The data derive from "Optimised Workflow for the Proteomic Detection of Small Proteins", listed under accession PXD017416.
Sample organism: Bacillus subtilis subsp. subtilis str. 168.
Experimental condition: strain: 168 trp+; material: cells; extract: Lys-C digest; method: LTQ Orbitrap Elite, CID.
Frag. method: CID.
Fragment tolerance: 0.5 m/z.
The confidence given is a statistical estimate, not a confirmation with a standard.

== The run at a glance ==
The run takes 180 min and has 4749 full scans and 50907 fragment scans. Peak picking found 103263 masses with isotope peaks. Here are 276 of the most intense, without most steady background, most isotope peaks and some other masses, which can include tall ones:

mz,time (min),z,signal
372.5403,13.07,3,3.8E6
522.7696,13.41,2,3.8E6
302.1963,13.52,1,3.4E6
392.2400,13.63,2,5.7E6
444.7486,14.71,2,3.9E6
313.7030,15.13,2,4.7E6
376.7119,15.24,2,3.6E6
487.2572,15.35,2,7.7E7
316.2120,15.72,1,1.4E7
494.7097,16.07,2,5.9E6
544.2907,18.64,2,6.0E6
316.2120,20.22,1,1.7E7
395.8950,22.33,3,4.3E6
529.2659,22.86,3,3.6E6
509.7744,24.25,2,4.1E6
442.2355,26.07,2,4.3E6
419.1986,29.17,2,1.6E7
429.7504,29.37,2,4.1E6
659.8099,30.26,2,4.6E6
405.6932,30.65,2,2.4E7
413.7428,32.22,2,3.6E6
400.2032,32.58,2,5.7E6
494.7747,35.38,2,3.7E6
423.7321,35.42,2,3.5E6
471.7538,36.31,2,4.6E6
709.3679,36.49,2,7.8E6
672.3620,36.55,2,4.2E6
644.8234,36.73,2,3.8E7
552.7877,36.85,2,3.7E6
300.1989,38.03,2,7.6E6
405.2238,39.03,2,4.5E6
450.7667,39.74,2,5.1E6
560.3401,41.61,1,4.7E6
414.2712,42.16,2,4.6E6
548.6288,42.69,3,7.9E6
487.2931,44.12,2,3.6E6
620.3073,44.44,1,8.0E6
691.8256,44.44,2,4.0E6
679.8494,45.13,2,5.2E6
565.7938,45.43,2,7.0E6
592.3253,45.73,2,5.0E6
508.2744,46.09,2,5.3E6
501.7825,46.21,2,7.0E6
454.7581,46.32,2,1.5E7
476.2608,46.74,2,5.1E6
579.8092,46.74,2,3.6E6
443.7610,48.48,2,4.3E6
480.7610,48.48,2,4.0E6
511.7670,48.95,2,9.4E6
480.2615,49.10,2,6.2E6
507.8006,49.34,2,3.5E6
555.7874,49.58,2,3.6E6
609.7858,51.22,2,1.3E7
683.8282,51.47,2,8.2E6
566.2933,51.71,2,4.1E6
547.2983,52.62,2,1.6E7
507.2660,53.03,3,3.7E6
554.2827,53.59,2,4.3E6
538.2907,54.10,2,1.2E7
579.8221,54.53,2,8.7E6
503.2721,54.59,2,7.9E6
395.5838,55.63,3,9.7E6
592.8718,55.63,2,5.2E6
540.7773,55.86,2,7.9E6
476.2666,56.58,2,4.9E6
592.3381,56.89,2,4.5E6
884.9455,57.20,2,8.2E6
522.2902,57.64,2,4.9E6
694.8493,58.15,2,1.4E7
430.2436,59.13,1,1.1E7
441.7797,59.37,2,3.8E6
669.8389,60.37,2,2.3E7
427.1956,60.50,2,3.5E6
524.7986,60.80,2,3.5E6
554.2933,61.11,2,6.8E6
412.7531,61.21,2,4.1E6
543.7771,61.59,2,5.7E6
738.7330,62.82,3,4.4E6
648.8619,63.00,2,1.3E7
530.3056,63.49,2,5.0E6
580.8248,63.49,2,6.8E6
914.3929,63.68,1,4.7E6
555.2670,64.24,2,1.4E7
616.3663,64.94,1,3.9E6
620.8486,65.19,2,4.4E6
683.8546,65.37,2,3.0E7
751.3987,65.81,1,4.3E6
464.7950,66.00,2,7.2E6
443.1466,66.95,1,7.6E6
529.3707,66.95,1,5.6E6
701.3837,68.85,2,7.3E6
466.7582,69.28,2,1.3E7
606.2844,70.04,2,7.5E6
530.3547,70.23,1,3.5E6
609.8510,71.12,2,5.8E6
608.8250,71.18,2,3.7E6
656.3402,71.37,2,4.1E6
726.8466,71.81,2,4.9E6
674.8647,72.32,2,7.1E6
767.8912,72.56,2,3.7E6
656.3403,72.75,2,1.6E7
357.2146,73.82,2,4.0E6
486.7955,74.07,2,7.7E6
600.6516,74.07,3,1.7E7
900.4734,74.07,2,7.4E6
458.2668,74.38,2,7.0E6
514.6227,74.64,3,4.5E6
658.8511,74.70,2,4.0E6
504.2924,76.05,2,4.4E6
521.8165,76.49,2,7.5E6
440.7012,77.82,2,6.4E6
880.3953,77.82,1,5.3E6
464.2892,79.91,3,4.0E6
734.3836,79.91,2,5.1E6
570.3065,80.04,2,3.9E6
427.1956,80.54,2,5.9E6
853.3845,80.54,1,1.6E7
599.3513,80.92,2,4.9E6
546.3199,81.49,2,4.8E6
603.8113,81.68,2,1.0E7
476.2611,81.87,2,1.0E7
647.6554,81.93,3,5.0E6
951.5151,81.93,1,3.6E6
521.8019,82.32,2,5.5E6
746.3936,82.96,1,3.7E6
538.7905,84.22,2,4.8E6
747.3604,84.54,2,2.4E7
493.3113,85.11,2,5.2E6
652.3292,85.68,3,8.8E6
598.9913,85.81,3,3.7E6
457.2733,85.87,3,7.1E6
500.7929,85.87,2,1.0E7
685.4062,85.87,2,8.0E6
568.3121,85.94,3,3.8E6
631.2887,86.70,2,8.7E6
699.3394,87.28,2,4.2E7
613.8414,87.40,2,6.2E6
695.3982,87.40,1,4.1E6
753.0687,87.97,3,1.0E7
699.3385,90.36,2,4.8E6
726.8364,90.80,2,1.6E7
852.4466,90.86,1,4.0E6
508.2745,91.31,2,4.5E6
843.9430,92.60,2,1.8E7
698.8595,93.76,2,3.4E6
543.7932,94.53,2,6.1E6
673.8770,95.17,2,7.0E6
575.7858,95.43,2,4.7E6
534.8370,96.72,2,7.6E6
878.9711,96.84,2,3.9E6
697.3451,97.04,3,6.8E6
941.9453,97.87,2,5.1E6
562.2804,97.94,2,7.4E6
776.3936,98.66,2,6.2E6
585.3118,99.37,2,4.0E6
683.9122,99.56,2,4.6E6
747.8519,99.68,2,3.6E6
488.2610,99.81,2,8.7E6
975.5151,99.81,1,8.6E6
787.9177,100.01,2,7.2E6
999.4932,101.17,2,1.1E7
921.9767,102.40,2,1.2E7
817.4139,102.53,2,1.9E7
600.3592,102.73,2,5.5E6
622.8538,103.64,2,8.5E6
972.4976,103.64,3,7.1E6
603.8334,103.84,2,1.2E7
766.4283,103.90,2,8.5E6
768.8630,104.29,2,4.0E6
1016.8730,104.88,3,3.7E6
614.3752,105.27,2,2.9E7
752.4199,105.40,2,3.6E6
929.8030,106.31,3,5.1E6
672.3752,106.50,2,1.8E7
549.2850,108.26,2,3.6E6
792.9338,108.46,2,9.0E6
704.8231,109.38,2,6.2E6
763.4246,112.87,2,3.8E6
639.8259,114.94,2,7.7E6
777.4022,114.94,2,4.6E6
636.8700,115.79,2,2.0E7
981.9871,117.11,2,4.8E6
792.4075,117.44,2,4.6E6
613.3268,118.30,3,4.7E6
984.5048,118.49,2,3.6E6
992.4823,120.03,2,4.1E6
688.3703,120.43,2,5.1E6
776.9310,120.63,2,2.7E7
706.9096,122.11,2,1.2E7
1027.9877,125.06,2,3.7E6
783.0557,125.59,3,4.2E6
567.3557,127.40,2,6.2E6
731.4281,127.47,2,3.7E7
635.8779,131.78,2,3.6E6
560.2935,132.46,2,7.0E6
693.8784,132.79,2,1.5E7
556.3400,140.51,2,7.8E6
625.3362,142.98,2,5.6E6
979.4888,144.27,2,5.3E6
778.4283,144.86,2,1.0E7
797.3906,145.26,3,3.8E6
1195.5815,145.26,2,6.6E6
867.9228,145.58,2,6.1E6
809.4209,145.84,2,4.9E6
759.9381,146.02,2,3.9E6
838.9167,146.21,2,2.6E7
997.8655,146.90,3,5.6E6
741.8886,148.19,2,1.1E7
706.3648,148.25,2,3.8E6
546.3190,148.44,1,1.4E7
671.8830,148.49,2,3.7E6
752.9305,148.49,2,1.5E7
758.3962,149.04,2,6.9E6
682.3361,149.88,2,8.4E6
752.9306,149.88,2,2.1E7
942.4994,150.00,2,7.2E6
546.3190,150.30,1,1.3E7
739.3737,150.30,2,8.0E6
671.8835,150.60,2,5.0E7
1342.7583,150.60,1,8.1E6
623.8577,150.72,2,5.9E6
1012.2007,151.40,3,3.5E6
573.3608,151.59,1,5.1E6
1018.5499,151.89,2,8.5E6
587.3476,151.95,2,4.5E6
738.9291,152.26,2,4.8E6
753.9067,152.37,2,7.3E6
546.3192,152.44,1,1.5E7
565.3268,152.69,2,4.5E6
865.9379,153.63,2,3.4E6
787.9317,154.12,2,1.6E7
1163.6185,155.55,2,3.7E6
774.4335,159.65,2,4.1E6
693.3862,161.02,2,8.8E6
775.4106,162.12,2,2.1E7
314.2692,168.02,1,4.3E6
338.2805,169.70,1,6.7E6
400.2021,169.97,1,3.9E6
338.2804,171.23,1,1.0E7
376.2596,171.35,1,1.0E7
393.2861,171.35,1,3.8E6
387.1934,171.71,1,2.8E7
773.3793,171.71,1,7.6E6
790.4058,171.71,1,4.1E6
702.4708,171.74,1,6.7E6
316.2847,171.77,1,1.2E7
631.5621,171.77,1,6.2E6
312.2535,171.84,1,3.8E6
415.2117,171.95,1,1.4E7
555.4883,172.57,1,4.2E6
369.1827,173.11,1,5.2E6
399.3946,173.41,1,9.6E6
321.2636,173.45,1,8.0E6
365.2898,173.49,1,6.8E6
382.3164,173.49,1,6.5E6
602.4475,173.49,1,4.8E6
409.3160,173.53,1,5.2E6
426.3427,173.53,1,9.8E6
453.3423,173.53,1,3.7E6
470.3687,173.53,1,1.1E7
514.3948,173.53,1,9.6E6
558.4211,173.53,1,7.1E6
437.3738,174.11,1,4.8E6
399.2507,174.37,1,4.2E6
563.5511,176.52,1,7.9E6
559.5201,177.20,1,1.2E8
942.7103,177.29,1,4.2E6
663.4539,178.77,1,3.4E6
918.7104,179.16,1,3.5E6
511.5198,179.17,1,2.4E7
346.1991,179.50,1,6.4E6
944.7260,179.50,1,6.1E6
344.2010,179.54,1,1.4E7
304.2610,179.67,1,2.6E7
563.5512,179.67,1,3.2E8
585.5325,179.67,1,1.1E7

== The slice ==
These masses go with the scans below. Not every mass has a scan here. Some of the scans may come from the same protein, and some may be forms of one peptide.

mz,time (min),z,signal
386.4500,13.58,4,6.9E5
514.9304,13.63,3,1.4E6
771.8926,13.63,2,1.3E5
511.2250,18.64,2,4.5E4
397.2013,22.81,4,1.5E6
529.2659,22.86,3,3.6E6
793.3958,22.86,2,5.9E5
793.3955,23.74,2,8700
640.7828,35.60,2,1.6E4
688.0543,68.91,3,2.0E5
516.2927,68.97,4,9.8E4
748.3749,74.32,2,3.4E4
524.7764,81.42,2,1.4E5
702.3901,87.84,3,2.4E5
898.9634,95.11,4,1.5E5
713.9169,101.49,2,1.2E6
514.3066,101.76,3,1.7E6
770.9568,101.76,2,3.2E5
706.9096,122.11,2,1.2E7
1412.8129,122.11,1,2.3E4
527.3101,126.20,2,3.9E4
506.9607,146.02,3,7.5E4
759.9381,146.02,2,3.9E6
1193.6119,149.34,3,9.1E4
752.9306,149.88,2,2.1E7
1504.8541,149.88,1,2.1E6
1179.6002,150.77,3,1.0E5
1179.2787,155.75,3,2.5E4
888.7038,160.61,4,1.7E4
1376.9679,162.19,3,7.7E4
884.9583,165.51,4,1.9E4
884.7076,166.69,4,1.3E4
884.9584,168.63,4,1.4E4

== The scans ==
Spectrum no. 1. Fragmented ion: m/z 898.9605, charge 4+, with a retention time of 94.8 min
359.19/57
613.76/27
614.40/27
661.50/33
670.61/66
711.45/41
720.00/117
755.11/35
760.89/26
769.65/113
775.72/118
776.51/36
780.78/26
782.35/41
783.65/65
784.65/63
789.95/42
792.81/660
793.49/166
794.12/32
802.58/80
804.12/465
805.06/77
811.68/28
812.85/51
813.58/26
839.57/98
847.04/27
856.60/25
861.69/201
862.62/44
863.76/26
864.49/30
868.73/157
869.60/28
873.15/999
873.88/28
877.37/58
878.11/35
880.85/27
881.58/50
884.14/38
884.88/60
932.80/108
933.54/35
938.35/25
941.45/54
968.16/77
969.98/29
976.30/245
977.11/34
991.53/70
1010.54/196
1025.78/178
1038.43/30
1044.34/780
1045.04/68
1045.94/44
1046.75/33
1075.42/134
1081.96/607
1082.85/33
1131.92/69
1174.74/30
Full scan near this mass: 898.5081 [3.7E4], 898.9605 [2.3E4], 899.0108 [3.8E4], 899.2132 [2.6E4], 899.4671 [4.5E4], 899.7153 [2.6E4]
Leading candidate: (+57.02)-NMITGAAQMDGAILVVSAADGPMPQTREHILLSK
Probability: 0.20
Could also be: NMITGAAQM(+57.02)DGAILVVSAADGPMPQTREHILLSK, probability 0.10; NMITGAAQMD(+57.02)GAILVVSAADGPMPQTREHILLSK, probability 0.05
The peaks do not settle the modification site.
Peak labels, assuming the first: {"775.72": "y13(2+)", "792.81": "y22(3+)", "804.12": "y14(2+)", "839.57": "y7", "861.69": "y15(2+)", "932.80": "y17(2+)", "976.30": "y18(2+)", "1025.78": "y19(2+)", "1075.42": "y20(2+)"}

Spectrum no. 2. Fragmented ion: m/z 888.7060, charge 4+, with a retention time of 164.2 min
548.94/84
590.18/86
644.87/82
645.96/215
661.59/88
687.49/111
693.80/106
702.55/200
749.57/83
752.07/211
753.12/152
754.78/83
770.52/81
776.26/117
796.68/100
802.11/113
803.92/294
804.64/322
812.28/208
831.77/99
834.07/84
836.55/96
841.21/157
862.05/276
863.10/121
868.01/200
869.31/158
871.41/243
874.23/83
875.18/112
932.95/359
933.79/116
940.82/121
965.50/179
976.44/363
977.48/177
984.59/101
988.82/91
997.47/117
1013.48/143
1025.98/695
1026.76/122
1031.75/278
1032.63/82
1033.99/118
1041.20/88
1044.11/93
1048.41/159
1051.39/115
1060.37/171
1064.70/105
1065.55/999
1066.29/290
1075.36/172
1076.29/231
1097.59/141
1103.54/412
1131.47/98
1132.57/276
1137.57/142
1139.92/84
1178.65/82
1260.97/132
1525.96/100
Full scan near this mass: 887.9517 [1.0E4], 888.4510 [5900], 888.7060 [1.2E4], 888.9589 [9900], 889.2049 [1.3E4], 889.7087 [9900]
Leading candidate: NMITGAAQM(+15.99)DGAILVVSAADGPMPQTREHILLSK
Probability: 0.60
Could also be: NM(+15.99)ITGAAQMDGAILVVSAADGPMPQTREHILLSK, probability 0.30
The peaks do not settle the modification site.
Peak labels, assuming the first: {"548.94": "y9(2+)", "661.59": "y11(2+)", "932.95": "y17(2+)", "976.44": "y18(2+)", "1025.98": "y19(2+)", "1031.75": "y30(3+) or b30(3+)", "1065.55": "y31(3+)", "1075.36": "y20(2+)", "1131.47": "y21(2+)"}

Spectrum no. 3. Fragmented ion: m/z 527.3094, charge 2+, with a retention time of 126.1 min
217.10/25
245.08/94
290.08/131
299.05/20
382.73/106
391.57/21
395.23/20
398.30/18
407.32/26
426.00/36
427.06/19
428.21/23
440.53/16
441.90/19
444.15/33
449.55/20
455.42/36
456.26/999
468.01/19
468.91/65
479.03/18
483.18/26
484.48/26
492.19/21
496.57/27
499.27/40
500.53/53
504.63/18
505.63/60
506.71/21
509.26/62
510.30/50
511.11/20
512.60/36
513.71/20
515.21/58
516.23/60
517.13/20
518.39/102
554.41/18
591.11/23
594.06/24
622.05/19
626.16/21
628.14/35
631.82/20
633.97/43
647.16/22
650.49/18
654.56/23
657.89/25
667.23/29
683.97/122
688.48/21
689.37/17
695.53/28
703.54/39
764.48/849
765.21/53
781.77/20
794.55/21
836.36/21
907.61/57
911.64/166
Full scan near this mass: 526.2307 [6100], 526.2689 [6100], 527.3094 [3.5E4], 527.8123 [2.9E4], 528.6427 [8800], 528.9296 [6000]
Leading candidate: AAFPLFFIK
Probability: 0.99
Could also be: none in contention
Peak labels: {"290.08": "b3", "382.73": "y6(2+)", "407.32": "y3", "456.26": "y7(2+)", "500.53": "b5", "518.39": "prec-H2O(2+)", "764.48": "y6", "794.55": "b7", "907.61": "b8", "911.64": "y7"}

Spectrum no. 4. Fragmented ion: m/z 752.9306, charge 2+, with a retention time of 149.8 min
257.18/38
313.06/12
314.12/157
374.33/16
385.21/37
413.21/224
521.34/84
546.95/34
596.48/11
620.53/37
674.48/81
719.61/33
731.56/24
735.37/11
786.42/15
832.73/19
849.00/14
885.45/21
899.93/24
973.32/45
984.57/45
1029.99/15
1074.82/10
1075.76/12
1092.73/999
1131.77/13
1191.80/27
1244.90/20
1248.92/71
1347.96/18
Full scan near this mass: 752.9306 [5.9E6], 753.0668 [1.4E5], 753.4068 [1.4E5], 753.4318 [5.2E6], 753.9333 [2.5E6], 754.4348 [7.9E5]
Leading candidate: (+43.01)-NVGVPYIVVFLNK
Probability: 0.90
Could also be: none in contention
Peak labels: {"257.18": "b2", "314.12": "b3", "374.33": "y3", "385.21": "a4", "413.21": "b4", "521.34": "y4", "546.95": "y9(2+)", "620.53": "y5", "674.48": "y12(2+)", "719.61": "y6", "786.42": "b7", "885.45": "b8", "984.57": "b9", "1092.73": "y9", "1131.77": "b10", "1191.80": "y10", "1244.90": "b11", "1248.92": "y11"}

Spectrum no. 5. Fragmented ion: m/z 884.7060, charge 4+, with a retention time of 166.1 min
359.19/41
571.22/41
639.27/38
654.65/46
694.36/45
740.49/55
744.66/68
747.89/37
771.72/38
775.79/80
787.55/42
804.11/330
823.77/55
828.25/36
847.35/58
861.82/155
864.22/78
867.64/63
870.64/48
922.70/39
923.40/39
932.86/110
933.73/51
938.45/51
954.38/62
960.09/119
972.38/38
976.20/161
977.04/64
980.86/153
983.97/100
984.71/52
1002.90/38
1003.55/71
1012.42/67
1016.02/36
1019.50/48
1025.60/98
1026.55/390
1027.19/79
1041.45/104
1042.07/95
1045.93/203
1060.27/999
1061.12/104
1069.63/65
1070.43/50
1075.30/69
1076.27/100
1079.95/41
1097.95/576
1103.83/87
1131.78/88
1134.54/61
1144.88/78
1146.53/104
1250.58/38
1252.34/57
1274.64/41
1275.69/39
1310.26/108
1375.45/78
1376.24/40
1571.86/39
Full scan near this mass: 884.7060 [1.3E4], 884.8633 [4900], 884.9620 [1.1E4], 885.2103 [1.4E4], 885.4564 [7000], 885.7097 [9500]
Leading candidate: NMITGAAQMDGAILVVSAADGPMPQTREHILLSK
Probability: 0.90
Could also be: none in contention
Peak labels: {"359.19": "b3", "571.22": "b6-NH3", "787.55": "b8", "804.11": "y14(2+)", "861.82": "y15(2+)", "932.86": "y17(2+)", "960.09": "y27(3+)", "976.20": "y18(2+)", "983.97": "y28(3+)", "1025.60": "y19(2+)", "1026.55": "y30(3+) or b30(3+)", "1060.27": "y31(3+)", "1075.30": "y20(2+)", "1097.95": "y32(3+)", "1131.78": "y21(2+)", "1252.34": "y24(2+)", "1274.64": "b13", "1275.69": "b13+i", "1375.45": "y26(2+)"}

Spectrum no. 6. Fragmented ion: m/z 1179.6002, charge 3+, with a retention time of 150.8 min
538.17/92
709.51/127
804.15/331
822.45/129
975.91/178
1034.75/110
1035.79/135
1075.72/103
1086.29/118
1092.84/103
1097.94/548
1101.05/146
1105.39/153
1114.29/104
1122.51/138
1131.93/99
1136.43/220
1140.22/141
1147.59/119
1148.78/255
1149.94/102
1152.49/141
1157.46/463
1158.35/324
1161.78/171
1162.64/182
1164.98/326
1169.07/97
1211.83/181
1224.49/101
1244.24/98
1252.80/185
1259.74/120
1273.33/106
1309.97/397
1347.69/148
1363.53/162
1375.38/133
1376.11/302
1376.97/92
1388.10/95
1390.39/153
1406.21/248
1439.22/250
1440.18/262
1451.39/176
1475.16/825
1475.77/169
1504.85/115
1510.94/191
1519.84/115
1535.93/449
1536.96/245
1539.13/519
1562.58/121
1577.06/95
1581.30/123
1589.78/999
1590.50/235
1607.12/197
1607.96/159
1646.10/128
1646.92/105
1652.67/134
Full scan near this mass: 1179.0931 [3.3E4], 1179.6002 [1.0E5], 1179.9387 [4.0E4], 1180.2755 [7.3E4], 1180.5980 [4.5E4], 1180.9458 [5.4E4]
Relative to scan 5, the neutral mass is about 0.98 Da heavier. Recurring here: scan 5's y20(2+), y24(2+) and y32(3+).
Leading candidate: NMITGAAQMDGAILVVSAADGPMPQ(+0.98)TREHILLSK
Probability: 0.55
Could also be: NMITGAAQ(+0.98)MDGAILVVSAADGPMPQTREHILLSK, probability 0.10
The peaks do not settle the modification site.
Peak labels, assuming the first: {"822.45": "y7-NH3", "1075.72": "y20(2+)", "1097.94": "y32(3+)", "1147.59": "b24-H2O(2+)", "1224.49": "y23(2+)", "1252.80": "y24(2+)", "1309.97": "y25(2+)", "1376.11": "y26(2+)", "1440.18": "y27(2+)", "1475.16": "y28(2+)", "1510.94": "y29(2+)", "1539.13": "b30(2+) or y30(2+)", "1589.78": "y31(2+)", "1652.67": "b32(2+)"}

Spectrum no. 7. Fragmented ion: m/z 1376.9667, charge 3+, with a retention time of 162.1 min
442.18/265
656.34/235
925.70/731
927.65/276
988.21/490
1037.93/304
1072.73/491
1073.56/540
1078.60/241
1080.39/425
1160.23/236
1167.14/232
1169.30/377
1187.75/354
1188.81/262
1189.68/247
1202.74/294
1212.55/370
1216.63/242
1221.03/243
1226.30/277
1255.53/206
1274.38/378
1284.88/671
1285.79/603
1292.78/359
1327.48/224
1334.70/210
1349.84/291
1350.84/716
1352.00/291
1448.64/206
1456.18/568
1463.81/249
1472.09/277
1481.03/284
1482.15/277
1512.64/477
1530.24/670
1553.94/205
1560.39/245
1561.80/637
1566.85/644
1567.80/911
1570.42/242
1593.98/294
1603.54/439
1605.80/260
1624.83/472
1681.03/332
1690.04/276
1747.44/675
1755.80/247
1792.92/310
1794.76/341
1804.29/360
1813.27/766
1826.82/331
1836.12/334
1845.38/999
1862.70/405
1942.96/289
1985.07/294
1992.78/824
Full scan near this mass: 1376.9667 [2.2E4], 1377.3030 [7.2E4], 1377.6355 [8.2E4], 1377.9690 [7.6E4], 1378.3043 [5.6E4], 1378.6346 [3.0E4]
Leading candidate: C(+57.02)DM(+15.99)VDDEELLELVEMEVRDLLSEYDFPGDDVPVVK
Probability: 0.80
Could also be: C(+57.02)DMVDDEELLELVEM(+15.99)EVRDLLSEYDFPGDDVPVVK, probability 0.10
The peaks do not settle the modification site.
Peak labels, assuming the first: {"442.18": "y4", "656.34": "y6", "925.70": "y9", "1072.73": "y10", "1160.23": "b19-H2O(2+)", "1169.30": "b19(2+)", "1187.75": "y11", "1188.81": "y11+i", "1212.55": "y21(2+)", "1216.63": "b20-H2O(2+)", "1350.84": "y12", "1352.00": "y12+i", "1472.09": "b24(2+)", "1560.39": "y27(2+)", "1566.85": "y14", "1593.98": "b26-H2O(2+)", "1624.83": "y28(2+)", "1792.92": "y16", "1794.76": "b30(2+)", "1804.29": "y31(2+)", "1985.07": "y34(2+)"}

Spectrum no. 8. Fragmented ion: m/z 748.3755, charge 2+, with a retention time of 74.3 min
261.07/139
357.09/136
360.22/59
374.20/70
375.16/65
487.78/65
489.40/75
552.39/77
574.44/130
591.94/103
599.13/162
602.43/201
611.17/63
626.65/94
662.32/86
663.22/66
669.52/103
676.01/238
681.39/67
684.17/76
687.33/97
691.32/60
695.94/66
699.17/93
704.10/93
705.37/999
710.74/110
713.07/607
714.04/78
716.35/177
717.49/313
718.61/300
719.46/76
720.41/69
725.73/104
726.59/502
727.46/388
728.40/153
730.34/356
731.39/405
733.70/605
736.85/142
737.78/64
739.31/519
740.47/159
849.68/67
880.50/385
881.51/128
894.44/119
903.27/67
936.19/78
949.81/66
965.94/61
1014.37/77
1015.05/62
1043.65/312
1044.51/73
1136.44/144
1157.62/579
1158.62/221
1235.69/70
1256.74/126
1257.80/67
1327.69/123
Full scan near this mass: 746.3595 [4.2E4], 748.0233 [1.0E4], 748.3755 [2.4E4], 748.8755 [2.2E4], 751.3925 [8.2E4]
Leading candidate: APAVNYYDLEVNK
Probability: 0.99
Could also be: none in contention
Peak labels: {"261.07": "y2", "360.22": "y3", "489.40": "y4", "602.43": "y5", "704.10": "y12-H2O(2+)", "713.07": "y12(2+)", "717.49": "y6", "739.31": "prec-H2O(2+)", "880.50": "y7", "881.51": "y7+i", "894.44": "b8", "1043.65": "y8", "1044.51": "y8+i", "1136.44": "b10", "1157.62": "y9", "1158.62": "y9+i", "1235.69": "b11", "1256.74": "y10", "1257.80": "y10+i", "1327.69": "y11"}

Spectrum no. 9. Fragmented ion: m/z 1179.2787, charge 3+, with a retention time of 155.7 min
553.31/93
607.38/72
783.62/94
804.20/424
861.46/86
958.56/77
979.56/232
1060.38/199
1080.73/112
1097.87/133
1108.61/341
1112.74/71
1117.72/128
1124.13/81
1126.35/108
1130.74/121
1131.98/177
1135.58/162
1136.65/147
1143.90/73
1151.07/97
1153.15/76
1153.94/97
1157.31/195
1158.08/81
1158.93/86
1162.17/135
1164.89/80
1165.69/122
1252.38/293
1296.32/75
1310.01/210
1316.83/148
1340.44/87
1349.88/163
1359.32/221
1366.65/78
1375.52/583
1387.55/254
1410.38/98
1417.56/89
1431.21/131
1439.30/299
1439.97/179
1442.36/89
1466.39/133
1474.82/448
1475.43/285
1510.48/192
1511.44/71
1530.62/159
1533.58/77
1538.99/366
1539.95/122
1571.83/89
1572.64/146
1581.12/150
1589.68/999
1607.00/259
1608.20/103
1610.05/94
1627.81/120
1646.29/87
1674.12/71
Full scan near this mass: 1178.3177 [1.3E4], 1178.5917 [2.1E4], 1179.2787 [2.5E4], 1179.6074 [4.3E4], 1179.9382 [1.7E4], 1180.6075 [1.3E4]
The same neutral mass as scan 5, at another charge, but 10 min earlier. Recurring here: that scan's y14(2+), y15(2+), y21(2+), y24(2+), y26(2+) and y32(3+).
Leading candidate: NMITGAAQMDGAILVVSAADGPMPQTREHILLSK
Probability: 0.90
Could also be: none in contention
Peak labels: {"804.20": "y14(2+)", "861.46": "y15(2+)", "1097.87": "y32(3+)", "1130.74": "b33(3+)", "1131.98": "y21(2+)", "1252.38": "y24(2+)", "1310.01": "y25(2+)", "1375.52": "y26(2+)", "1387.55": "b14", "1439.30": "y27(2+)", "1474.82": "y28(2+)", "1510.48": "y29(2+)", "1538.99": "y30(2+) or b30(2+)", "1589.68": "y31(2+)", "1607.00": "y14", "1646.29": "y32(2+)"}

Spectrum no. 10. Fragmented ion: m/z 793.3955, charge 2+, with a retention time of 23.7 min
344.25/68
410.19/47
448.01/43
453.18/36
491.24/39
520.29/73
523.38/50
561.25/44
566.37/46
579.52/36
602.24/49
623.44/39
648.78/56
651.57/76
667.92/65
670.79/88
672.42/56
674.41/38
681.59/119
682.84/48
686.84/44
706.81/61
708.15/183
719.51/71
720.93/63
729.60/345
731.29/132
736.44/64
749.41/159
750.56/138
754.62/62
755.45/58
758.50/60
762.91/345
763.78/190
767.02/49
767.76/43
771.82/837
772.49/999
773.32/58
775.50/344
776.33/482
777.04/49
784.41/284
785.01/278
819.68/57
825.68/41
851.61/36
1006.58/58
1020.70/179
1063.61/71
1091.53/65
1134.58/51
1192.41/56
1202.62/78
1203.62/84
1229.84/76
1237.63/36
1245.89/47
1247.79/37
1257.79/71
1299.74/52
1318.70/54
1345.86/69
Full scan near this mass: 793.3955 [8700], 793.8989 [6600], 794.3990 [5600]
Leading candidate: (+43.01)-SHANIGTIGHVDHGK
Probability: 0.75
Could also be: none in contention
Peak labels: {"453.18": "b4", "566.37": "b5", "674.41": "y6-H2O", "731.29": "y7-H2O", "749.41": "y7", "784.41": "prec-H2O(2+)", "1020.70": "y10", "1247.79": "y12", "1318.70": "y13"}

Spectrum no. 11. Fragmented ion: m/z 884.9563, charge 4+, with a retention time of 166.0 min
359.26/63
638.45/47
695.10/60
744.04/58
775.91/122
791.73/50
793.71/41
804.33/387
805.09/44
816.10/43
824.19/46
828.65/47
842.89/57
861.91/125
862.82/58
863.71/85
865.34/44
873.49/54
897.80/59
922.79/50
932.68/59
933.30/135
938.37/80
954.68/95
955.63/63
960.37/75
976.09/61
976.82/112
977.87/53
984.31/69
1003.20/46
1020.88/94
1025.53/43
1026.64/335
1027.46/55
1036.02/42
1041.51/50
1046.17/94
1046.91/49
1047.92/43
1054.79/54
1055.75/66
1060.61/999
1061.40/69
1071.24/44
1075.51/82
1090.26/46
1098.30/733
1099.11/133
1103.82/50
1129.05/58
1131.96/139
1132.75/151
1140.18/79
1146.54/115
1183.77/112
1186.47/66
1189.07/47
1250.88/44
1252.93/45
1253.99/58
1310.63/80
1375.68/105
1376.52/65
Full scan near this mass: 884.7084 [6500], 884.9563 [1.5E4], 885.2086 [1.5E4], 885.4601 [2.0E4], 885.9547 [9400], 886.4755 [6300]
Compared with scan 9, the neutral mass is about 0.98 Da heavier. Recurring here: that scan's y14(2+), y15(2+), y21(2+), y26(2+) and y32(3+).
Leading candidate: NMITGAAQMDGAILVVSAADGPMPQ(+0.98)TREHILLSK
Probability: 0.65
Could also be: NMITGAAQMDGAILVVSAADGPMPQTREHILLSK isolated at M+1, probability 0.10
Peak labels, assuming the first: {"359.26": "b3", "775.91": "y13(2+)", "804.33": "y14(2+)", "861.91": "y15(2+)", "863.71": "b18-H2O(2+)", "933.30": "y17(2+)", "976.82": "y18(2+)", "1060.61": "y31(3+)", "1075.51": "y20(2+)", "1098.30": "y32(3+)", "1131.96": "y21(2+)", "1252.93": "y24(2+)", "1310.63": "y25(2+)", "1375.68": "y26(2+)"}

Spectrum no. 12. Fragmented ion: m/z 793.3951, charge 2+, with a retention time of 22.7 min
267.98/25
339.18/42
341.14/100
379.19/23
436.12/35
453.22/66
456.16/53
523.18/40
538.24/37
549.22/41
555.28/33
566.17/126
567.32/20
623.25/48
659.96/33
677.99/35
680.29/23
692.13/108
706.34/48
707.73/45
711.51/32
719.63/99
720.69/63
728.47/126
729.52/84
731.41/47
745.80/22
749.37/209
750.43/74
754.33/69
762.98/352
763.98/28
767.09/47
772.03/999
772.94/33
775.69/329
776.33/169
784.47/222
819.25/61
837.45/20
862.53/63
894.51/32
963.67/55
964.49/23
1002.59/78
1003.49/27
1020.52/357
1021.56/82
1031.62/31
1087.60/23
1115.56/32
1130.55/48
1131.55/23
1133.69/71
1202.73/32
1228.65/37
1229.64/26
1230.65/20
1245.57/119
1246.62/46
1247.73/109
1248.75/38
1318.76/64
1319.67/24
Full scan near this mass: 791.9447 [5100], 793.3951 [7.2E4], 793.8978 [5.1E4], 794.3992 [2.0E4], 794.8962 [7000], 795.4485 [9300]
Leading candidate: (+43.01)-SHANIGTIGHVDHGK
Probability: 0.90
Could also be: none in contention
Peak labels: {"267.98": "b2", "339.18": "b3", "341.14": "y3", "436.12": "b4-NH3", "453.22": "b4", "456.16": "y4", "549.22": "b5-NH3", "555.28": "y5", "566.17": "b5", "623.25": "b6", "659.96": "y13(2+)", "692.13": "y6 or b13(2+)", "706.34": "b7-H2O", "719.63": "y14-H2O(2+)", "728.47": "y14(2+)", "731.41": "y7-H2O", "749.37": "y7", "750.43": "y7+i", "784.47": "prec-H2O(2+)", "837.45": "b8", "862.53": "y8", "894.51": "b9", "1002.59": "y10-H2O", "1020.52": "y10", "1021.56": "y10+i", "1031.62": "b10", "1115.56": "y11-H2O", "1130.55": "b11", "1131.55": "b11+i", "1133.69": "y11", "1228.65": "b12-NH3", "1245.57": "b12", "1246.62": "b12+i", "1247.73": "y12", "1248.75": "y12+i", "1318.76": "y13", "1319.67": "y13+i"}

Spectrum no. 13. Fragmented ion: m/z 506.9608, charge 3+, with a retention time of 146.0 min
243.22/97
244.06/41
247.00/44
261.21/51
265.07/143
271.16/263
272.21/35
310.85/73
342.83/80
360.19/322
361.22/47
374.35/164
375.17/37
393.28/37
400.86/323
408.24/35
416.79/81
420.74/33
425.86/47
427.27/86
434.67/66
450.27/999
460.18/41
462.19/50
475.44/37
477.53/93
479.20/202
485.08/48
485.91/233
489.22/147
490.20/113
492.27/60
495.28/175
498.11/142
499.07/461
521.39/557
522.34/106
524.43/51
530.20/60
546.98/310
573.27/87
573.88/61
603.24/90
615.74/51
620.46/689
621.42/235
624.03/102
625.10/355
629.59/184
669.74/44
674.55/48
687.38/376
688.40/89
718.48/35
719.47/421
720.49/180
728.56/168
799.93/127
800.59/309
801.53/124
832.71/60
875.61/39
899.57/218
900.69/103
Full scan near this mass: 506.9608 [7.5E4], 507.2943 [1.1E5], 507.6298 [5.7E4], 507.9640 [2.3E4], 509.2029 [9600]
Relative to scan 4, the neutral mass is about 14.01 Da heavier. Shared peaks include that scan's y3, y4, y5, y6, y9(2+) and y12(2+). Shifted by that mass: that scan's b2 to 271.16, b4 to 427.27, b7 to 800.59, b8 to 899.57.
Leading candidate: (+57.02)-NVGVPYIVVFLNK
Probability: 0.85
Could also be: none in contention
Peak labels: {"243.22": "a2 or y2-H2O", "261.21": "y2", "271.16": "b2", "310.85": "y5(2+)", "360.19": "y6(2+)", "374.35": "y3", "375.17": "y3+i", "400.86": "b7(2+)", "416.79": "y7(2+)", "427.27": "b4", "450.27": "b8(2+)", "521.39": "y4", "522.34": "y4+i", "524.43": "b5", "546.98": "y9(2+)", "573.27": "b10(2+)", "620.46": "y5", "621.42": "y5+i", "625.10": "y11(2+)", "674.55": "y12(2+)", "687.38": "b6", "688.40": "b6+i", "719.47": "y6", "720.49": "y6+i", "800.59": "b7", "801.53": "b7+i", "832.71": "y7", "899.57": "b8", "900.69": "b8+i"}

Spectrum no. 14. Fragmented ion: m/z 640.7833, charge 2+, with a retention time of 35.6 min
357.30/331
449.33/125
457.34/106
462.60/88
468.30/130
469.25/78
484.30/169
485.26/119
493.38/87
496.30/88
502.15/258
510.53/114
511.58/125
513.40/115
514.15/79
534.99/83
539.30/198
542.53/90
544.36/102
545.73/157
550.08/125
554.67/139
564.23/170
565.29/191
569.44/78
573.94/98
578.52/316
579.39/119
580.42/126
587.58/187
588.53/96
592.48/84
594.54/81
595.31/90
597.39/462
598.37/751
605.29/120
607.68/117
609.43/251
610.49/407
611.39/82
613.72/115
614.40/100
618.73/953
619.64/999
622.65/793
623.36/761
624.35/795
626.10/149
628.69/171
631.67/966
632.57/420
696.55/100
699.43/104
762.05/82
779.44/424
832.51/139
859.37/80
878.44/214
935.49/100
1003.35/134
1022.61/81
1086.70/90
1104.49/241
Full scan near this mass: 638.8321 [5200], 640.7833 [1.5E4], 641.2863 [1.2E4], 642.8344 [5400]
Leading candidate: DGTEVSQDK(+43.01)TSA
Probability: 0.90
Could also be: none in contention
Peak labels: {"449.33": "y4", "484.30": "b5-H2O", "502.15": "b5", "564.23": "y5", "631.67": "prec-H2O(2+)", "779.44": "y7", "878.44": "y8", "1003.35": "b9", "1104.49": "b10"}

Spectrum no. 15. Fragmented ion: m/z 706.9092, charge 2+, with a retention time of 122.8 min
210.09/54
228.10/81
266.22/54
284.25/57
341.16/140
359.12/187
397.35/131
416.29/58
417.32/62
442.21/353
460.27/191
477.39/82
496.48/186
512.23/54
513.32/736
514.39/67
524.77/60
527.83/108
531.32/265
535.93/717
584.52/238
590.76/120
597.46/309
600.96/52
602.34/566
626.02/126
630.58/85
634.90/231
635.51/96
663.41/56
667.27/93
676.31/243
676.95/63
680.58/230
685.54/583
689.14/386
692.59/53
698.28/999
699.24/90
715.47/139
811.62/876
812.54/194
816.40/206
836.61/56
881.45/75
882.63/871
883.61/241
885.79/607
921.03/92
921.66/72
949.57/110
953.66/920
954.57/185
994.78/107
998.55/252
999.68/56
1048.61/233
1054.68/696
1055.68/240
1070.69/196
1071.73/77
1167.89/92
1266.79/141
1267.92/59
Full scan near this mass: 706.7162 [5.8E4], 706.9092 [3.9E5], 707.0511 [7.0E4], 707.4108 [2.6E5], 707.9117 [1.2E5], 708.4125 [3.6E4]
Leading candidate: (+43.01)-TTLTAAITTVLHK
Probability: 0.90
Could also be: none in contention
Peak labels: {"228.10": "b2-H2O", "266.22": "y2-H2O", "284.25": "y2", "341.16": "b3-H2O", "359.12": "b3", "397.35": "y3", "442.21": "b4-H2O or y8(2+)", "460.27": "b4", "477.39": "y9(2+)", "496.48": "y4", "513.32": "b5-H2O", "514.39": "b5-H2O+i", "527.83": "y10(2+)", "531.32": "b5", "584.52": "y11(2+)", "597.46": "y5", "602.34": "b6", "626.02": "y12-H2O(2+)", "634.90": "y12(2+)", "698.28": "prec-H2O(2+)", "715.47": "b7", "811.62": "y7", "812.54": "y7+i", "816.40": "b8", "882.63": "y8", "883.61": "y8+i", "953.66": "y9", "954.57": "y9+i", "998.55": "b10-H2O", "999.68": "b10-H2O+i", "1054.68": "y10", "1055.68": "y10+i", "1167.89": "y11", "1266.79": "b12", "1267.92": "b12+i"}

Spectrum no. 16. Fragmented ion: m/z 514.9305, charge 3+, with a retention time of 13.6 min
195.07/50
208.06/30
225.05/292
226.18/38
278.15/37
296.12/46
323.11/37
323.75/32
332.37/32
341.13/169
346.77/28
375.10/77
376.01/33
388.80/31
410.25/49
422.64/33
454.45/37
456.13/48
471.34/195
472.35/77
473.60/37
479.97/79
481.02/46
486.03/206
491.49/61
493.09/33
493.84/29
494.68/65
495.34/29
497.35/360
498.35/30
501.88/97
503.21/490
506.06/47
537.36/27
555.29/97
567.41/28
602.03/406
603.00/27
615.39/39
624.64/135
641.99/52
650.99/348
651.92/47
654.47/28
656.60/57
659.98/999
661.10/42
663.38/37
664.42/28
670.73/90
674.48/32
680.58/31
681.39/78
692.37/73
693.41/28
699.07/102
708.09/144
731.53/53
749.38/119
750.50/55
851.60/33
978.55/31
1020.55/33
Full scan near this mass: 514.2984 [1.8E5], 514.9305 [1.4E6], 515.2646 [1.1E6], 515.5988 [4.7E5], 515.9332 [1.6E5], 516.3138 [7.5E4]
Compared with scan 12, this peptide measures about 43.01 Da lighter. Recurring here: scan 12's y4, y5, y7, y10 and y13(2+). Shifted by that mass: scan 12's b2 to 225.05, b3 to 296.12, b4 to 410.25.
Leading candidate: SHANIGTIGHVDHGK
Probability: 0.99
Could also be: none in contention
Peak labels: {"225.05": "b2", "296.12": "b3", "341.13": "y3 or b7(2+)", "410.25": "b4", "456.13": "y4", "486.03": "y14(3+) or b10-H2O(2+)", "501.88": "y10-H2O(2+)", "555.29": "y5", "567.41": "y11(2+)", "602.03": "b12(2+)", "624.64": "y12(2+)", "650.99": "y13-H2O(2+)", "659.98": "y13(2+)", "670.73": "b13(2+)", "681.39": "b7", "692.37": "y6", "693.41": "y6+i", "699.07": "b14(2+)", "749.38": "y7", "750.50": "y7+i", "1020.55": "y10"}

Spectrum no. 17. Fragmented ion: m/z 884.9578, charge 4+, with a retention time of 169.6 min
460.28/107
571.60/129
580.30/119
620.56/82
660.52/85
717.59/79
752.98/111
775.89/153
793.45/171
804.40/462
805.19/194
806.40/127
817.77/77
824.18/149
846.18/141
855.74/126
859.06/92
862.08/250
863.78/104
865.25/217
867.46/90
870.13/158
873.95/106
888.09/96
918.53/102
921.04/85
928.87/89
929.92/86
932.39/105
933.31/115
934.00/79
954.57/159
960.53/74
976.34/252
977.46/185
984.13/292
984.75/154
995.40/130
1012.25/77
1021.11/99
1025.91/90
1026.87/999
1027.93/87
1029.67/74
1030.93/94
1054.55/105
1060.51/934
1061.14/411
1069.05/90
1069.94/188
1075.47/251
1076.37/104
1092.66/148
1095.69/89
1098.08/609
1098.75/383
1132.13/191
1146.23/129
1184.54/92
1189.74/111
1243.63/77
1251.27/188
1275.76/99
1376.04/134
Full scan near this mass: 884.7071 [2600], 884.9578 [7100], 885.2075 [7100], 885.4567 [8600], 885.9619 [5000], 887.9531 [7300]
Compared with scan 9, this peptide measures about 0.99 Da heavier. The peaks in common include scan 9's y14(2+), y21(2+) and y32(3+).
Leading candidate: NMITGAAQMDGAILVVSAADGPMPQ(+0.98)TREHILLSK
Probability: 0.75
Could also be: none in contention
Peak labels: {"460.28": "y4 or b4", "717.59": "y20(3+)", "804.40": "y14(2+)", "862.08": "y15(2+)", "918.53": "b9", "933.31": "y17(2+)", "960.53": "y27(3+)", "984.13": "y28(3+)", "1025.91": "y19(2+)", "1026.87": "y30(3+) or b30(3+)", "1060.51": "y31(3+)", "1075.47": "y20(2+)", "1098.08": "y32(3+)", "1132.13": "y21(2+)", "1243.63": "y24-H2O(2+)", "1376.04": "y26(2+)"}

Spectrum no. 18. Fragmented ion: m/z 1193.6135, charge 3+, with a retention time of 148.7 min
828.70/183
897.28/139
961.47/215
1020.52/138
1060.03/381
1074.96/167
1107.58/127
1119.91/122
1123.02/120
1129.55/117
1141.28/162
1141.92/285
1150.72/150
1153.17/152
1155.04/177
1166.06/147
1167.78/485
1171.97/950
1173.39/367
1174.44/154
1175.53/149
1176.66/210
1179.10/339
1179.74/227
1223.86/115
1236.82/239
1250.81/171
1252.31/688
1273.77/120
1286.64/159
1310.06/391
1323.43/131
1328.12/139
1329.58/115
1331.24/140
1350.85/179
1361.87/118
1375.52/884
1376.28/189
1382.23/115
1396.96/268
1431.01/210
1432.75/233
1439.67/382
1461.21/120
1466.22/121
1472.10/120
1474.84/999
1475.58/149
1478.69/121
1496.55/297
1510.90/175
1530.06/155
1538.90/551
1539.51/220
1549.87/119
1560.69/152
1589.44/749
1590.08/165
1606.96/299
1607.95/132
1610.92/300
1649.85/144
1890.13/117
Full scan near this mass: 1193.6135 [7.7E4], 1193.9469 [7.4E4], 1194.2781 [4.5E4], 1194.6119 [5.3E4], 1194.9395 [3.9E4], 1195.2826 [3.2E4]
Leading candidate: no confident match

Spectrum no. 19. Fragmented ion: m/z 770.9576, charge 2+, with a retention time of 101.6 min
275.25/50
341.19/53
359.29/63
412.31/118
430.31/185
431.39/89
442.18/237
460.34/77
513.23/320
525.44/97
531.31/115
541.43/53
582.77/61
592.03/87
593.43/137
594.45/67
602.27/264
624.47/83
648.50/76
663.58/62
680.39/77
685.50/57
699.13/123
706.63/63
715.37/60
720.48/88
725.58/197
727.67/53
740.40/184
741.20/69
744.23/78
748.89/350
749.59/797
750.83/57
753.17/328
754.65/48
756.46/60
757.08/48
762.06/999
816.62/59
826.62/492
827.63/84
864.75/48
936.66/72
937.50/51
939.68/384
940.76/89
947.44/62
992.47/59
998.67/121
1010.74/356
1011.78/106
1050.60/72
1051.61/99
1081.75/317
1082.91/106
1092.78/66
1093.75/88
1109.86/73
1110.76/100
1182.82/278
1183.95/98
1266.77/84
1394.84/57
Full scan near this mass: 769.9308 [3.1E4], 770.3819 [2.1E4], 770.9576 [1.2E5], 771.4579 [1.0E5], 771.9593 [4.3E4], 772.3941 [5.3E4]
Against scan 15, the neutral mass is about 128.10 Da heavier. Shared peaks include that scan's b3, b4, b5, b6, b7, b8 and b12. Moved by the same mass: that scan's y2 to 412.31 (y3 here), y3 to 525.44 (y4 here), y4 to 624.47 (y5 here), y5 to 725.58 (y6 here), y7 to 939.68 (y8 here).
Leading candidate: (+43.01)-TTLTAAITTVLHKK
Probability: 0.85
Could also be: none in contention
Peak labels: {"275.25": "y2", "341.19": "b3-H2O", "359.29": "b3", "412.31": "y3", "442.18": "b4-H2O", "460.34": "b4", "513.23": "b5-H2O", "525.44": "y4", "531.31": "b5", "541.43": "y10(2+)", "592.03": "y11(2+)", "602.27": "b6", "624.47": "y5", "648.50": "y12(2+)", "699.13": "y13(2+)", "715.37": "b7", "725.58": "y6", "762.06": "prec-H2O(2+)", "816.62": "b8", "826.62": "y7", "827.63": "y7+i", "939.68": "y8", "940.76": "y8+i", "998.67": "b10-H2O", "1010.74": "y9", "1011.78": "y9+i", "1081.75": "y10", "1082.91": "y10+i", "1182.82": "y11", "1183.95": "y11+i", "1266.77": "b12", "1394.84": "b13"}

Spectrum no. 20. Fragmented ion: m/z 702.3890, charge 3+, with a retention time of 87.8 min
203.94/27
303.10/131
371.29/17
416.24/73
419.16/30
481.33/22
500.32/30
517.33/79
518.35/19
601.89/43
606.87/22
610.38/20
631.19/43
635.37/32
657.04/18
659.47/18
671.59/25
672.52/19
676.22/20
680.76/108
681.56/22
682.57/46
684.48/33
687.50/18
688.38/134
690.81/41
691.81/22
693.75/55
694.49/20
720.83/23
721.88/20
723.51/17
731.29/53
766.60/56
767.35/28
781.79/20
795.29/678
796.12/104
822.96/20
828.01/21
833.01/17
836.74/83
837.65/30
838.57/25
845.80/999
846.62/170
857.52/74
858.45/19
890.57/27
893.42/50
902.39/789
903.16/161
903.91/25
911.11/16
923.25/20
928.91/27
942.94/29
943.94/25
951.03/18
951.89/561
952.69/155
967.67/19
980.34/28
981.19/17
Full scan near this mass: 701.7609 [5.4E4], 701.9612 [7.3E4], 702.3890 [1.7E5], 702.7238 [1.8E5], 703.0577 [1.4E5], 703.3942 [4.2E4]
Leading candidate: (+43.01)-C(+57.02)VITGATVTHGEPPRLLLK
Probability: 0.90
Could also be: none in contention
Peak labels: {"303.10": "b2", "416.24": "b3", "517.33": "b4", "518.35": "b4+i", "631.19": "y11(2+)", "635.37": "b12(2+)", "680.76": "y12(2+)", "731.29": "y13(2+)", "766.60": "y14(2+)", "795.29": "y15(2+)", "836.74": "y7", "837.65": "y7+i", "845.80": "y16(2+)", "902.39": "y17(2+)", "951.89": "y18(2+)", "980.34": "b18(2+)"}

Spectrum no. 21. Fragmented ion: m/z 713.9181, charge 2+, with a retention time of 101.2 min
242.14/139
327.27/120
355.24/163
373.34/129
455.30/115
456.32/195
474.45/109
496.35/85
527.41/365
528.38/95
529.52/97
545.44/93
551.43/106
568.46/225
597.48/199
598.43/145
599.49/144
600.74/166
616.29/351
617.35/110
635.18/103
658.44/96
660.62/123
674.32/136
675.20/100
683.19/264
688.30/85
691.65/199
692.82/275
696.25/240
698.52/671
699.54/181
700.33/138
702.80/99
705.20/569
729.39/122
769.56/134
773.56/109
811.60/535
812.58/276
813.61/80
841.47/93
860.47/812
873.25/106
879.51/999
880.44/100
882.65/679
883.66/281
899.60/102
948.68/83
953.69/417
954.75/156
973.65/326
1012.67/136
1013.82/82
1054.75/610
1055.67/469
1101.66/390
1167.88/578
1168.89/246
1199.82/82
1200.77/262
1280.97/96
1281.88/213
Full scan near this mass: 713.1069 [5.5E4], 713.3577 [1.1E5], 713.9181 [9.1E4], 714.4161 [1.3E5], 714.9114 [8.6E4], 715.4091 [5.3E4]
Relative to scan 15, this peptide measures about 14.02 Da heavier. The peaks in common include that scan's y4, y5, y7, y8, y9, y10, y11 and y12(2+). Moved by the same mass: scan 15's b3 to 373.34, b4 to 474.45, b5 to 545.44, b6 to 616.29, b7 to 729.39.
Leading candidate: (+57.02)-TTLTAAITTVLHK
Probability: 0.60
Could also be: none in contention
Peak labels: {"242.14": "b2-H2O", "355.24": "b3-H2O", "373.34": "b3", "456.32": "b4-H2O", "474.45": "b4", "496.35": "y4", "527.41": "b5-H2O", "528.38": "b5-H2O+i", "545.44": "b5", "597.48": "y5", "616.29": "b6", "617.35": "b6+i", "635.18": "y12(2+)", "698.52": "y6", "699.54": "y6+i", "705.20": "prec-H2O(2+)", "729.39": "b7", "811.60": "y7", "882.65": "y8", "883.66": "y8+i", "953.69": "y9", "954.75": "y9+i", "1012.67": "b10-H2O", "1013.82": "b10-H2O+i", "1054.75": "y10", "1055.67": "y10+i", "1167.88": "y11", "1168.89": "y11+i", "1280.97": "b12"}

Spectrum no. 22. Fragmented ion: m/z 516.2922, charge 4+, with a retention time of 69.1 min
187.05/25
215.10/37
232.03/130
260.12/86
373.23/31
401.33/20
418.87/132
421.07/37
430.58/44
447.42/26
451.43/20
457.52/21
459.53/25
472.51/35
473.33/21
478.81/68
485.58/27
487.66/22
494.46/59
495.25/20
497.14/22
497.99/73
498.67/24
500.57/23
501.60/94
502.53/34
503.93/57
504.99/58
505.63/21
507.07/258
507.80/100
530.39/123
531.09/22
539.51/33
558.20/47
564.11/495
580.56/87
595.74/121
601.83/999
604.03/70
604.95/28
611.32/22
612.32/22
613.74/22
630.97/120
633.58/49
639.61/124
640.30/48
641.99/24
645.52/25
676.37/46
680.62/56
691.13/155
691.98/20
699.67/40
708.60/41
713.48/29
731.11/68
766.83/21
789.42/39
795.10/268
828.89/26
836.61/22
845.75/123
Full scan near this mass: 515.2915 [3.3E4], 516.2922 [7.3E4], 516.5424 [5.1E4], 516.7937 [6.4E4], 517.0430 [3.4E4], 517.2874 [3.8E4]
Leading candidate: C(+57.02)VITGATVTHGEPPRLLLK
Probability: 0.99
Could also be: none in contention
Peak labels: {"232.03": "a2", "260.12": "y2 or b2", "418.87": "y7(2+)", "530.39": "y15(3+)", "531.09": "b5", "564.11": "y16(3+) or b16(3+)", "580.56": "y10(2+)", "595.74": "y17-H2O(3+) or b17-H2O(3+)", "601.83": "y17(3+) or b17(3+)", "630.97": "y11(2+)", "639.61": "b18(3+)", "795.10": "y15(2+)", "845.75": "y16(2+) or b16(2+)"}

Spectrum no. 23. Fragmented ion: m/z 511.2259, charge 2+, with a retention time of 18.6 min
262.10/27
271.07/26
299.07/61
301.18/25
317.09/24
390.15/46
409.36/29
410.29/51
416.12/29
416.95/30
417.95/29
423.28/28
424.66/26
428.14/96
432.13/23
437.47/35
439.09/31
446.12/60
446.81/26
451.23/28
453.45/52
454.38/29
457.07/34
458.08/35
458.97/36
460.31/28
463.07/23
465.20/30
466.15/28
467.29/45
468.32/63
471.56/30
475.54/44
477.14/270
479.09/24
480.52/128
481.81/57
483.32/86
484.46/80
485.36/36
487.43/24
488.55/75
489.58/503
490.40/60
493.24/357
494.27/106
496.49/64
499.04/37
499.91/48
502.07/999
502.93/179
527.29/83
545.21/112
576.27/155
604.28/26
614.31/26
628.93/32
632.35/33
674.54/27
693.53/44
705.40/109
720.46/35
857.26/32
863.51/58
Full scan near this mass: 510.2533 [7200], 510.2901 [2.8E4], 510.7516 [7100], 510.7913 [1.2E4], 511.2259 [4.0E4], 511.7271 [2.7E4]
Leading candidate: (+43.01)-DGTEVSQDK
Probability: 0.85
Could also be: none in contention
Peak labels: {"262.10": "y2", "299.07": "b3-H2O", "317.09": "b3", "390.15": "y3", "428.14": "b4-H2O", "446.12": "b4", "477.14": "y4", "502.07": "prec-H2O(2+)", "527.29": "b5-H2O", "545.21": "b5", "576.27": "y5", "614.31": "b6-H2O", "705.40": "y6", "857.26": "b8-H2O"}

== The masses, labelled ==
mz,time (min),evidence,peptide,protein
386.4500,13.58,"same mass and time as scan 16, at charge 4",SHANIGTIGHVDHGK,tuf
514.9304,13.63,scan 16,SHANIGTIGHVDHGK,tuf
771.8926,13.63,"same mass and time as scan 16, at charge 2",SHANIGTIGHVDHGK,tuf
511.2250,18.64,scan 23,(+43.01)-DGTEVSQDK,clpX
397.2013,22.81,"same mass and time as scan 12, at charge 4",(+43.01)-SHANIGTIGHVDHGK,tuf
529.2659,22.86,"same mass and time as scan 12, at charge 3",(+43.01)-SHANIGTIGHVDHGK,tuf
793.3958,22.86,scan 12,(+43.01)-SHANIGTIGHVDHGK,tuf
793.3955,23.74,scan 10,(+43.01)-SHANIGTIGHVDHGK (uncertain),"tuf, if the peptide is right"
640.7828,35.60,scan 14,DGTEVSQDK(+43.01)TSA,clpX
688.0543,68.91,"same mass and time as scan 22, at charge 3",C(+57.02)VITGATVTHGEPPRLLLK,clpX
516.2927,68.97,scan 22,C(+57.02)VITGATVTHGEPPRLLLK,clpX
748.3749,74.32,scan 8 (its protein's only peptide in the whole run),APAVNYYDLEVNK,yhdL (rests on one peptide)
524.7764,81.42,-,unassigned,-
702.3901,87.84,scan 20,(+43.01)-C(+57.02)VITGATVTHGEPPRLLLK,clpX
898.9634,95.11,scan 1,(+57.02)-NMITGAAQMDGAILVVSAADGPMPQTREHILLSK (only a guess),"tuf, if the peptide is right"
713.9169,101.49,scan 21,(+57.02)-TTLTAAITTVLHK (uncertain),"tuf, if the peptide is right"
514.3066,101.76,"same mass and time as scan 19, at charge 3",(+43.01)-TTLTAAITTVLHKK,tuf
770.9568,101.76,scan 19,(+43.01)-TTLTAAITTVLHKK,tuf
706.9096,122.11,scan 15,(+43.01)-TTLTAAITTVLHK,tuf
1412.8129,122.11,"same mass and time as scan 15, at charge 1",(+43.01)-TTLTAAITTVLHK,tuf
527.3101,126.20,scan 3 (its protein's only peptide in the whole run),AAFPLFFIK,rnhA (rests on one peptide)
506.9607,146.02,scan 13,(+57.02)-NVGVPYIVVFLNK,tuf
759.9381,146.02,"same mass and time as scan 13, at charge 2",(+57.02)-NVGVPYIVVFLNK,tuf
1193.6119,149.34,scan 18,unassigned,-
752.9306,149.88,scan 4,(+43.01)-NVGVPYIVVFLNK,tuf
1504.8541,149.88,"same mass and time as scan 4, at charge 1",(+43.01)-NVGVPYIVVFLNK,tuf
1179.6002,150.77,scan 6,NMITGAAQMDGAILVVSAADGPMPQ(+0.98)TREHILLSK (uncertain),"tuf, if the peptide is right"
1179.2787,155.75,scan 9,NMITGAAQMDGAILVVSAADGPMPQTREHILLSK,tuf
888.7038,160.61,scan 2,NMITGAAQM(+15.99)DGAILVVSAADGPMPQTREHILLSK (site uncertain),tuf
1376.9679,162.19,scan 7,C(+57.02)DM(+15.99)VDDEELLELVEMEVRDLLSEYDFPGDDVPVVK (site uncertain),tuf
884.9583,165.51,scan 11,NMITGAAQMDGAILVVSAADGPMPQ(+0.98)TREHILLSK (uncertain),"tuf, if the peptide is right"
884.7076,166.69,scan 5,NMITGAAQMDGAILVVSAADGPMPQTREHILLSK,tuf
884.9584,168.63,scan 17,NMITGAAQMDGAILVVSAADGPMPQ(+0.98)TREHILLSK (uncertain),"tuf, if the peptide is right"

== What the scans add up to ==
- Scans 2, 4, 5, 7, 9, 12, 13, 15, 16 and 19: 6 peptides of Elongation factor Tu (tuf, P33166). These scans cover residues 11-39 and 92-173 of its 396 residues. Scans 1, 6, 10, 11, 17 and 21 may belong here too.
- Scans 14, 20, 22 and 23: 3 peptides of ATP-dependent Clp protease ATP-binding subunit ClpX (clpX, P50866). These scans cover residues 390-420 of its 420 residues.